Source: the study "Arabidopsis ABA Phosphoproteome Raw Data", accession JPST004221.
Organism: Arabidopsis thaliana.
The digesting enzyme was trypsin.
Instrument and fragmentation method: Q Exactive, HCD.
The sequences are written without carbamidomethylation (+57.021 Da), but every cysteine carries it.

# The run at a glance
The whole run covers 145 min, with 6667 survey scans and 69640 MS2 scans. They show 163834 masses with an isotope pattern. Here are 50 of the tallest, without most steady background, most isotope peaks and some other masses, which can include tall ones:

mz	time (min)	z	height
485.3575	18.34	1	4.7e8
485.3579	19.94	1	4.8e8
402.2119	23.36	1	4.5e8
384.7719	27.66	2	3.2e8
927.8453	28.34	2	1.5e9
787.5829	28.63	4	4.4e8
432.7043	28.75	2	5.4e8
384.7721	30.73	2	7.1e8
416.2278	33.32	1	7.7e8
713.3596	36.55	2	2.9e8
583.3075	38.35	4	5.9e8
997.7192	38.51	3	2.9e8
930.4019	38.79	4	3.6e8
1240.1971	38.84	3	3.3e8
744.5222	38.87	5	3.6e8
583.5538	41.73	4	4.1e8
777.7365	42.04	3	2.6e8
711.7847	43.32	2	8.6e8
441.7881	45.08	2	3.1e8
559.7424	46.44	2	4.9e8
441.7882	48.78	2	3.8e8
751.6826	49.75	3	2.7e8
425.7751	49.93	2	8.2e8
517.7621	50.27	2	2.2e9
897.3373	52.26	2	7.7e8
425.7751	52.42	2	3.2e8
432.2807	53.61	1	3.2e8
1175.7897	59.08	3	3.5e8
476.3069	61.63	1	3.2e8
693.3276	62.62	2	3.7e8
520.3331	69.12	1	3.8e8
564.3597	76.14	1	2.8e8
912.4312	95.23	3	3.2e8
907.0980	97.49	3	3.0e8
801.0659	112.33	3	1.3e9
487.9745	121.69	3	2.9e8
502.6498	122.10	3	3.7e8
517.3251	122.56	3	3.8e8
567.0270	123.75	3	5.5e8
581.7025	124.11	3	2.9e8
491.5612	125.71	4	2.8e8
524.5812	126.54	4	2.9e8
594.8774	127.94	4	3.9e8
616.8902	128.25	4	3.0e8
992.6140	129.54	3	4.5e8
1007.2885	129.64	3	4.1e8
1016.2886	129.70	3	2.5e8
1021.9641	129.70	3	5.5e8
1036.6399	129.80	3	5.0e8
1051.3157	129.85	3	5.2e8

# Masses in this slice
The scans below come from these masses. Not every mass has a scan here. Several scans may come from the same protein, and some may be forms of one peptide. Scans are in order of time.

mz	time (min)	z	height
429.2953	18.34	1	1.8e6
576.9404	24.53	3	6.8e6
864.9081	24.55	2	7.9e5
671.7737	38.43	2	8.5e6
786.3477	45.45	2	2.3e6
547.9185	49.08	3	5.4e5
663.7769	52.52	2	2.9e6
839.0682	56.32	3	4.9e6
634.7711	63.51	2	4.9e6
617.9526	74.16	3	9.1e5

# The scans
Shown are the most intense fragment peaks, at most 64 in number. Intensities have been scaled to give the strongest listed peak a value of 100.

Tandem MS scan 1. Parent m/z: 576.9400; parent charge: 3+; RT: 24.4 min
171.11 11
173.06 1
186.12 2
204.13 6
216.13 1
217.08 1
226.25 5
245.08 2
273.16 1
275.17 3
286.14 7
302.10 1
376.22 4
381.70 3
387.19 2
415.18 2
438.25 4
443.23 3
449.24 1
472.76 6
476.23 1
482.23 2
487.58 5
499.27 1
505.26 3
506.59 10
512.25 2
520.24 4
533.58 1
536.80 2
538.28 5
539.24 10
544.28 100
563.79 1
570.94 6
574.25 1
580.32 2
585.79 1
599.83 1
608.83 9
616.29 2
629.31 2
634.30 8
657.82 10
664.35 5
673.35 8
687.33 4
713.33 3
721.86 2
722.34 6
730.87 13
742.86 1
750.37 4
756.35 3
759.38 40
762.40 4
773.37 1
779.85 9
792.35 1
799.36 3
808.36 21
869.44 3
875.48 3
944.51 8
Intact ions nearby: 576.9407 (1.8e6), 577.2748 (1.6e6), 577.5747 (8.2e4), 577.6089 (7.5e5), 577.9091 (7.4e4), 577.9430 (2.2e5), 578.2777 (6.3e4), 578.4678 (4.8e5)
Shortlist:
1. LGDEGSKS[Phospho]IKEETAGK | almost certain
From: Protein WVD2-like 4 (WDL4, Q9SJ62)
Interpreted peaks:
- 171.11: b2
- 173.06: internal GD
- 186.12: y2-H2O
- 204.13: y2
- 216.13: internal SK
- 217.08: internal DE-CO
- 245.08: internal DE
- 273.16: internal GSK
- 275.17: y3
- 286.14: b3
- 302.10: internal GDE
- 376.22: y4
- 381.70: y7++
- 387.19: a4
- 415.18: b4
- 438.25: y8++
- 472.76: y9-H3PO4++
- 499.27: b10-H3PO4++
- 505.26: y5
- 520.24: y14+++
- 536.80: y10-H3PO4++
- 539.24: y15+++
- 544.28: precursor-H3PO4+++
- 563.79: b11-H3PO4++
- 570.94: precursor-H2O+++
- 580.32: y11-H3PO4++
- 585.79: y10++
- 608.83: y12-H3PO4++
- 616.29: y6-H2O
- 629.31: y11++
- 634.30: y6
- 657.82: y12++
- 673.35: y13-H3PO4++
- 687.33: b7
- 713.33: y13-H2O++
- 722.34: y13++
- 730.87: y14-H3PO4++
- 742.86: b15-H3PO4++
- 756.35: b8-H3PO4
- 759.38: y15-H3PO4++
- 762.40: y7
- 779.85: y14++
- 799.36: y15-H2O++
- 808.36: y15++
- 869.44: b9-H3PO4
- 875.48: y8
- 944.51: y9-H3PO4

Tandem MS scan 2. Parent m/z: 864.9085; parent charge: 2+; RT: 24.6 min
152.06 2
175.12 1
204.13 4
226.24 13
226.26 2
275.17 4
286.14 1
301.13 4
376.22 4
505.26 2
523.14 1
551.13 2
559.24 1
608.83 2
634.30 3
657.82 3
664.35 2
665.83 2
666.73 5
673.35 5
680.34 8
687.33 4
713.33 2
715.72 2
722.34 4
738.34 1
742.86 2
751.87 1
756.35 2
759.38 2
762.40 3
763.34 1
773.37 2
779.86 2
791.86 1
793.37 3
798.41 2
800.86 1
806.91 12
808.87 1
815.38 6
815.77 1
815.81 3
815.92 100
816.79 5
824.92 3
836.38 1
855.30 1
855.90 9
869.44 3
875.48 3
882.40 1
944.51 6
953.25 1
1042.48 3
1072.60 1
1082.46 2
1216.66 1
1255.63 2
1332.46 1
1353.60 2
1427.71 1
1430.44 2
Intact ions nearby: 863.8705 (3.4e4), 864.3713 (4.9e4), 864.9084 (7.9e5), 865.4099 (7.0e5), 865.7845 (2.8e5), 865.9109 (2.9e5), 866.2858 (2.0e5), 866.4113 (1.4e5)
Same neutral mass as scan 1, in a different charge state and at about the same time. Recurring here: scan 1's y4, y5, y6, y7, y8, y12++, y13++ and y14++.
Shortlist:
1. LGDEGSKS[Phospho]IKEETAGK | almost certain
From: Protein WVD2-like 4 (WDL4, Q9SJ62)
Interpreted peaks:
- 204.13: y2
- 275.17: y3
- 286.14: b3
- 376.22: y4
- 505.26: y5
- 559.24: b6
- 608.83: y12-H3PO4++
- 634.30: y6
- 657.82: y12++
- 673.35: y13-H3PO4++
- 687.33: b7
- 713.33: y13-H2O++
- 722.34: y13++
- 742.86: b15-H3PO4++
- 756.35: b8-H3PO4
- 759.38: y15-H3PO4++
- 762.40: y7
- 763.34: b14++
- 779.86: y14++
- 791.86: b15++
- 815.92: precursor-H3PO4++
- 855.90: precursor-H2O++
- 869.44: b9-H3PO4
- 875.48: y8
- 944.51: y9-H3PO4
- 1042.48: y9
- 1072.60: y10-H3PO4
- 1216.66: y12-H3PO4
- 1255.63: b12-H3PO4
- 1353.60: b12
- 1427.71: b14-H3PO4

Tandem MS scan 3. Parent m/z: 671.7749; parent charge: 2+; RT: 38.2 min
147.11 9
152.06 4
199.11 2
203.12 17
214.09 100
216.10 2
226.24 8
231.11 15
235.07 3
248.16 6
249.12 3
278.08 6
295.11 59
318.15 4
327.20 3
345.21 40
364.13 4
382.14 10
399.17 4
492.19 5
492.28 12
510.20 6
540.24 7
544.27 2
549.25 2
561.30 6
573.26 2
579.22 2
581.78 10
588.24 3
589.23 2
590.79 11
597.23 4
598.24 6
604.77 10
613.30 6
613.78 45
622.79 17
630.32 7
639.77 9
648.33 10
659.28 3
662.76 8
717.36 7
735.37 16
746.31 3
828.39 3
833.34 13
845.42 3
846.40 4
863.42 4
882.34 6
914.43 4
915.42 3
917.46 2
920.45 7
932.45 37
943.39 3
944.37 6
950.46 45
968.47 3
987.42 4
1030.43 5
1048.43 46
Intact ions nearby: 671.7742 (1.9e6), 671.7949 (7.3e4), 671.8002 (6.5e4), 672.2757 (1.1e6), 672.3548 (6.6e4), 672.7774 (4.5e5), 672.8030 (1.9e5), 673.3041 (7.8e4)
Shortlist:
1. FM[Oxidation]SQSSS[Phospho]FPTK | highly likely
From: Protein WVD2-like 4 (WDL4, Q9SJ62)
Interpreted peaks:
- 147.11: y1
- 199.11: internal PT
- 216.10: internal SQ
- 231.11: b2-CH4SO
- 235.07: internal M[Oxidation]S
- 248.16: y2
- 295.11: b2
- 318.15: b3-CH4SO
- 327.20: y3-H2O
- 345.21: y3
- 364.13: b3-H2O
- 382.14: b3
- 492.19: b4-H2O
- 492.28: y4
- 510.20: b4
- 549.25: y10-H3PO4++
- 561.30: y5-H3PO4
- 579.22: b5-H2O
- 589.23: y10-H2O++
- 597.23: b5
- 598.24: y10++
- 622.79: precursor-H3PO4++
- 639.77: precursor-CH4SO++
- 648.33: y6-H3PO4
- 659.28: y5
- 662.76: precursor-H2O++
- 735.37: y7-H3PO4
- 746.31: y6
- 833.34: y7
- 863.42: y8-H3PO4
- 943.39: y8-H2O
- 944.37: y8-NH3
- 950.46: y9-H3PO4
- 1030.43: y9-H2O
- 1048.43: y9

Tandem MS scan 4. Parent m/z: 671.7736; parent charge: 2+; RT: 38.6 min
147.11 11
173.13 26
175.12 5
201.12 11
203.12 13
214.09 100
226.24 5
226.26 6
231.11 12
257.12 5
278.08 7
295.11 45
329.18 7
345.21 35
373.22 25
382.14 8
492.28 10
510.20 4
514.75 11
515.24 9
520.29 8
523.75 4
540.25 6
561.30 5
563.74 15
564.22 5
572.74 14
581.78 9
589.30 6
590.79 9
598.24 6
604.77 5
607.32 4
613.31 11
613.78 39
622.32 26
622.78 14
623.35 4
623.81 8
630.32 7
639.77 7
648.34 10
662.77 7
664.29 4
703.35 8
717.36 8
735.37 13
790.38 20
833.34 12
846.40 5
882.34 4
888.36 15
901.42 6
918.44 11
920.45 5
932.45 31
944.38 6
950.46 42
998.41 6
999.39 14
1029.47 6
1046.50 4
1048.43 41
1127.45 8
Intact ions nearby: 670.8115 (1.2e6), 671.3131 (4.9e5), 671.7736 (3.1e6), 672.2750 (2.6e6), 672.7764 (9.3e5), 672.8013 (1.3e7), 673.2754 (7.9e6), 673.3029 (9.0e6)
Same precursor as scan 3 and at about the same time. Recurring here: scan 3's b3, b4, y1, y3, y4, y7, y9 and y10++.
Shortlist:
1. FM[Oxidation]SQSSS[Phospho]FPTK | more likely than not
2. FM[Oxidation]SQSS[Phospho]SFPTK | less likely
Too few site-determining ions to place the modification firmly.
From: Protein WVD2-like 4 (WDL4, Q9SJ62)
Interpreted peaks under the best match:
- 147.11: y1
- 231.11: b2-CH4SO
- 295.11: b2
- 345.21: y3
- 382.14: b3
- 492.28: y4
- 510.20: b4
- 561.30: y5-H3PO4
- 598.24: y10++
- 622.78: precursor-H3PO4++
- 639.77: precursor-CH4SO++
- 648.34: y6-H3PO4
- 662.77: precursor-H2O++
- 735.37: y7-H3PO4
- 833.34: y7
- 944.38: y8-NH3
- 950.46: y9-H3PO4
- 1048.43: y9

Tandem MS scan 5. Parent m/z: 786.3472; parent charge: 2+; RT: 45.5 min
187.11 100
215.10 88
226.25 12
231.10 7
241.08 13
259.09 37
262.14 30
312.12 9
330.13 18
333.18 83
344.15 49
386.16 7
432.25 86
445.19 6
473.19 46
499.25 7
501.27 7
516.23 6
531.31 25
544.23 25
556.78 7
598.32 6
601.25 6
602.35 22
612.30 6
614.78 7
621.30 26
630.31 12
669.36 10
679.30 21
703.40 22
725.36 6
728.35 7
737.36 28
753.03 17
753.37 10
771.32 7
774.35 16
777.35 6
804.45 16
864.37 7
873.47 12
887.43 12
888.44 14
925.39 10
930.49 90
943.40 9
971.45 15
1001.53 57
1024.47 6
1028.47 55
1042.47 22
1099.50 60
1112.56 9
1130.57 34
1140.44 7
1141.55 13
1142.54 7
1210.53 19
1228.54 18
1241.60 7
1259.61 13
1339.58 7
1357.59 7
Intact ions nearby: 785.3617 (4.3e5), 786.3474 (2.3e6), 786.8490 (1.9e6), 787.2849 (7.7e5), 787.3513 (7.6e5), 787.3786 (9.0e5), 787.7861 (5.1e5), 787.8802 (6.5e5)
Shortlist:
1. DVEEAGS[Phospho]TTAVVADK | almost certain
From: Protein WVD2-like 4 (WDL4, Q9SJ62)
Interpreted peaks:
- 187.11: a2
- 215.10: b2
- 231.10: internal EE-CO
- 241.08: internal EE-H2O
- 259.09: internal EE
- 262.14: y2
- 312.12: internal EEA-H2O
- 330.13: internal EEA
- 333.18: y3
- 344.15: b3
- 432.25: y4
- 445.19: a4
- 473.19: b4
- 501.27: y11-H3PO4++
- 516.23: a5
- 531.31: y5
- 544.23: b5
- 601.25: b6
- 602.35: y6
- 614.78: y12++
- 630.31: y13-H3PO4++
- 679.30: y13++
- 703.40: y7
- 737.36: precursor-H3PO4++
- 771.32: b8-H3PO4
- 804.45: y8
- 873.47: y9-H3PO4
- 930.49: y10-H3PO4
- 943.40: b10-H3PO4
- 971.45: y9
- 1001.53: y11-H3PO4
- 1028.47: y10
- 1042.47: b11-H3PO4
- 1099.50: y11
- 1130.57: y12-H3PO4
- 1140.44: b11
- 1210.53: y12-H2O
- 1228.54: y12
- 1259.61: y13-H3PO4
- 1339.58: y13-H2O
- 1357.59: y13

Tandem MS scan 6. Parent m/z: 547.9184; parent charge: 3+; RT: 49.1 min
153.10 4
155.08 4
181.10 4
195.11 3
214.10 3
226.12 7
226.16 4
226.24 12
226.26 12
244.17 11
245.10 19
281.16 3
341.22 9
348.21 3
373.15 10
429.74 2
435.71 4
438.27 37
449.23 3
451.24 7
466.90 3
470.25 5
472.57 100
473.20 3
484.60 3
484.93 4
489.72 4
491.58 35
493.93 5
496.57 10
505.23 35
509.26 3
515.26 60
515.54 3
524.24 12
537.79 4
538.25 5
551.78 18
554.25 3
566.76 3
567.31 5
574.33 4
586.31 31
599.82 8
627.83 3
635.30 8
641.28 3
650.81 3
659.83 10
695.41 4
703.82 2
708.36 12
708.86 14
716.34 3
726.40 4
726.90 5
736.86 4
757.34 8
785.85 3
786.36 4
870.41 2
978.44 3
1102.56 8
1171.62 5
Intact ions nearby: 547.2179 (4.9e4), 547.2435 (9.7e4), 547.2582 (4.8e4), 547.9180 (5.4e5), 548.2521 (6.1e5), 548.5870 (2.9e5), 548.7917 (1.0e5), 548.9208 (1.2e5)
Shortlist:
1. AGPM[Oxidation]PS[Phospho]FYKEPPPK | almost certain
From: Protein WVD2-like 4 (WDL4, Q9SJ62)
Interpreted peaks:
- 226.12: b3
- 226.16: y2-H2O
- 244.17: y2
- 341.22: y3
- 348.21: y6++
- 373.15: b4
- 429.74: y7++
- 438.27: y4
- 505.23: y12+++
- 515.26: precursor-H3PO4+++
- 524.24: y13+++
- 537.79: y9-H3PO4++
- 567.31: y5
- 586.31: y10-H3PO4++
- 635.30: y10++
- 659.83: y11-H3PO4++
- 695.41: y6
- 708.36: y12-H3PO4++
- 708.86: y12-H3PO4++ M+1
- 736.86: y13-H3PO4++
- 757.34: y12++
- 785.85: y13++
- 786.36: y13++ M+1
- 1171.62: y10-H3PO4

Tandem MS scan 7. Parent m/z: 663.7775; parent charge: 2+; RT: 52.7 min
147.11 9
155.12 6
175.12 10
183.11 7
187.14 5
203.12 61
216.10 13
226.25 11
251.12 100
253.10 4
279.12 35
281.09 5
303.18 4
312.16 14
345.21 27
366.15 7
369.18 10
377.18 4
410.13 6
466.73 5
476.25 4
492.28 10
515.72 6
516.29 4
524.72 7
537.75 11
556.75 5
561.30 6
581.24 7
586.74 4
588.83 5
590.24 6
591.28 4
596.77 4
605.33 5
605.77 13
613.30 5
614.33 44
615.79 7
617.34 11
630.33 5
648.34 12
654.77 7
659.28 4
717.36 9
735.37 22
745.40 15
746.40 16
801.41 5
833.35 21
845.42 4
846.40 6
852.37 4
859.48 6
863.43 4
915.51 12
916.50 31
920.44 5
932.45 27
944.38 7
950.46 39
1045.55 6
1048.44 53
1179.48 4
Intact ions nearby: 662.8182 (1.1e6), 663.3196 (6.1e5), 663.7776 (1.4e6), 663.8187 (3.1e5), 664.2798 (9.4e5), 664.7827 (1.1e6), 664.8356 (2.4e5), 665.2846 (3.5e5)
Compared with scan 3, this peptide measures about 15.99 Da lighter. Shared peaks include that scan's y1, y3, y4, y5, y7 and y9. Moved by the same mass, divided by the ion's charge: that scan's b2 to 279.12, b3 to 366.15, b5 to 581.24, y10++ to 590.24.
Shortlist:
1. FMSQSSS[Phospho]FPTK | highly likely
From: Protein WVD2-like 4 (WDL4, Q9SJ62)
Interpreted peaks:
- 147.11: y1
- 216.10: internal SQ
- 251.12: a2
- 279.12: b2
- 345.21: y3
- 366.15: b3
- 492.28: y4
- 515.72: y9-H2O++
- 524.72: y9++
- 561.30: y5-H3PO4
- 581.24: b5
- 590.24: y10++
- 648.34: y6-H3PO4
- 654.77: precursor-H2O++
- 659.28: y5
- 735.37: y7-H3PO4
- 833.35: y7
- 863.43: y8-H3PO4
- 944.38: y8-NH3
- 950.46: y9-H3PO4
- 1048.44: y9
- 1179.48: y10

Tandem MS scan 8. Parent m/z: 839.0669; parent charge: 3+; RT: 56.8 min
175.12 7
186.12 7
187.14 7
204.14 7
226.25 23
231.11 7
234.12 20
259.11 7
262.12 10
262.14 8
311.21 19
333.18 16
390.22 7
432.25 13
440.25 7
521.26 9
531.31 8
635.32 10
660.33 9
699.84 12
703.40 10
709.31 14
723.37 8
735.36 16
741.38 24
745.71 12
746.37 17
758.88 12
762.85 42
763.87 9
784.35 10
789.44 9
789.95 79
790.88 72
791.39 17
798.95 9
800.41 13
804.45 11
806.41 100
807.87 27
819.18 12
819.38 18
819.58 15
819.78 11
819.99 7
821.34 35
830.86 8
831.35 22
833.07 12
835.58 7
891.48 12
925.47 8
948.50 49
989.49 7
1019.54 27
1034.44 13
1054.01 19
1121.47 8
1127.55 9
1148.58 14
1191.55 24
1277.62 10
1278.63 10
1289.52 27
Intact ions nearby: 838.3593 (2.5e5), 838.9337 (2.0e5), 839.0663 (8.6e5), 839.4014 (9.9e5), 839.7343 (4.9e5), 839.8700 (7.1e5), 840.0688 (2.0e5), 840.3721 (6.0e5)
Compared with scan 5, this peptide measures about 943.50 Da heavier. The peaks in common include that scan's y2, y3, y4, y5, y7 and y8.
Shortlist:
1. S[Phospho]IKEETAGKDVEEAGSTTAVVADK | almost certain
From: Protein WVD2-like 4 (WDL4, Q9SJ62)
Interpreted peaks:
- 186.12: internal GK
- 262.14: y2
- 311.21: b3-H3PO4
- 333.18: y3
- 432.25: y4
- 440.25: b4-H3PO4
- 521.26: b10-H3PO4++
- 531.31: y5
- 635.32: b12-H3PO4++
- 699.84: b13-H3PO4++
- 703.40: y7
- 735.36: b14-H3PO4++
- 741.38: b7-H3PO4
- 745.71: y22+++
- 746.37: y15++
- 763.87: b15-H3PO4++
- 784.35: b14++
- 804.45: y8
- 806.41: precursor-H3PO4+++
- 821.34: b7-H2O
- 833.07: precursor-H2O+++
- 891.48: y9
- 948.50: y10
- 989.49: y20++
- 1019.54: y11
- 1054.01: y21++
- 1148.58: y12
- 1277.62: y13
- 1278.63: y13 M+1

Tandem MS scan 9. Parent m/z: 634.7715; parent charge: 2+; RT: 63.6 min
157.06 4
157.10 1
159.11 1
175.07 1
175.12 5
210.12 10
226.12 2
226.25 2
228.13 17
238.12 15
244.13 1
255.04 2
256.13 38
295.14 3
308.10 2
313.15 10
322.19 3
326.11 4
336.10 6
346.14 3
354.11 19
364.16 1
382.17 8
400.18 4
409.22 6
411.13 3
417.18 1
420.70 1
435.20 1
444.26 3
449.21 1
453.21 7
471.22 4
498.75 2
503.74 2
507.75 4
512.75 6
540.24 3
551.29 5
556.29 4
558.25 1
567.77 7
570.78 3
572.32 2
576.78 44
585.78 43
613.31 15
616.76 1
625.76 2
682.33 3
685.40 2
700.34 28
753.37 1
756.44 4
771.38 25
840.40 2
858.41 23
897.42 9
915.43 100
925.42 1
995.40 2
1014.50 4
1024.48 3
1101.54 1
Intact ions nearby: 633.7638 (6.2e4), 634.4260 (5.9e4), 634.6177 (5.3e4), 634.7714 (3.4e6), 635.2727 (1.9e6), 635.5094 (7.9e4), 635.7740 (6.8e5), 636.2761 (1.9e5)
Shortlist:
1. S[Phospho]SVGSASGFSFR | highly likely
2. SS[Phospho]VGSASGFSFR | less likely
Too few site-determining ions to place the modification firmly.
From: Protein WVD2-like 4 (WDL4, Q9SJ62)
Interpreted peaks under the best match:
- 157.06: b2-H3PO4
- 157.10: internal VG
- 175.12: y1
- 226.12: internal SVG-H2O
- 244.13: internal SVG
- 255.04: b2
- 256.13: b3-H3PO4
- 313.15: b4-H3PO4
- 322.19: y2
- 326.11: a3
- 336.10: b3-H2O
- 354.11: b3
- 400.18: b5-H3PO4
- 409.22: y3
- 411.13: b4
- 420.70: y8-H2O++
- 449.21: y9-H2O++
- 471.22: b6-H3PO4
- 498.75: y10-H2O++
- 507.75: y10++
- 556.29: y4
- 558.25: b7-H3PO4
- 585.78: precursor-H3PO4++
- 613.31: y5
- 625.76: precursor-H2O++
- 682.33: y6-H2O
- 700.34: y6
- 753.37: y7-H2O
- 771.38: y7
- 840.40: y8-H2O
- 858.41: y8
- 897.42: y9-H2O
- 915.43: y9
- 1014.50: y10
- 1101.54: y11

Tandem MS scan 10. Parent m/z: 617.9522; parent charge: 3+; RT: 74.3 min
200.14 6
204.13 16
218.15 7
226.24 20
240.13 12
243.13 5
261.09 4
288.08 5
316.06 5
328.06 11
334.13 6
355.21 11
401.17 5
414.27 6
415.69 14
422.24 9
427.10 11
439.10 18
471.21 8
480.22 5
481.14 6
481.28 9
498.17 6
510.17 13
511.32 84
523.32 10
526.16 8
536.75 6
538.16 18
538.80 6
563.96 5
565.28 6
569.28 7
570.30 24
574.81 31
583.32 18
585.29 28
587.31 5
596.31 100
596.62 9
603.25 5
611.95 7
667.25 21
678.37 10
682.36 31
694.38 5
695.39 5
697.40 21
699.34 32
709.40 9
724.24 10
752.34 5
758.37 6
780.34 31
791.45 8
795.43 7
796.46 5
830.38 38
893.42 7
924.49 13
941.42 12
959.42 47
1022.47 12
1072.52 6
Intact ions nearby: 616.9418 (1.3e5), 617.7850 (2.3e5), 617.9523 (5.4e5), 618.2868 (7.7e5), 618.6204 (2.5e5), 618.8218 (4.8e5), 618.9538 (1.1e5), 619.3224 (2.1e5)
Shortlist:
1. [Gln->pyro-Glu]-QKS[Phospho]LM[Oxidation]LLEMESQHAK | almost certain
From: Di-glucose binding protein with Leucine-rich repeat domain-containing protein (LLR1, F4ICJ5)
Interpreted peaks:
- 200.14: y2-H2O
- 218.15: y2
- 240.13: b2
- 243.13: internal LE
- 261.09: internal EM
- 334.13: b5++
- 355.21: y3
- 415.69: y7++
- 422.24: b4-H3PO4
- 471.21: y8-H2O++
- 480.22: y8++
- 536.75: y9++
- 569.28: b5-H3PO4
- 570.30: y5
- 585.29: precursor-H3PO4+++
- 596.62: precursor-CH4SO+++
- 603.25: b5-CH4SO
- 611.95: precursor-H2O+++
- 667.25: b5
- 682.36: b6-H3PO4
- 699.34: y6
- 752.34: a6
- 780.34: b6
- 830.38: y7
- 893.42: b7
- 924.49: b8-H3PO4
- 941.42: y8-H2O
- 959.42: y8
- 1022.47: b8
- 1072.52: y9

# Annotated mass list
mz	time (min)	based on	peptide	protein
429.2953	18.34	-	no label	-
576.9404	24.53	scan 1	LGDEGSKS[Phospho]IKEETAGK	WDL4
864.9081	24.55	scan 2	LGDEGSKS[Phospho]IKEETAGK	WDL4
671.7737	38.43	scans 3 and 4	FM[Oxidation]SQSSS[Phospho]FPTK	WDL4
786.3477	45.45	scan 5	DVEEAGS[Phospho]TTAVVADK	WDL4
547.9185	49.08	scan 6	AGPM[Oxidation]PS[Phospho]FYKEPPPK	WDL4
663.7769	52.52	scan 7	FMSQSSS[Phospho]FPTK	WDL4
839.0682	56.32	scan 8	S[Phospho]IKEETAGKDVEEAGSTTAVVADK	WDL4
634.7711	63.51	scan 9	S[Phospho]SVGSASGFSFR (site uncertain)	WDL4
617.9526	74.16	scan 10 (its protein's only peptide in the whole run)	[Gln->pyro-Glu]-QKS[Phospho]LM[Oxidation]LLEMESQHAK	LLR1 (rests on one peptide)

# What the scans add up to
- Scans 1, 2, 3, 4, 5, 6, 7, 8 and 9: 6 peptides of Protein WVD2-like 4 (WDL4, Q9SJ62). These scans cover residues 92-102, 176-206, 238-249 and 301-314 of its 432 residues.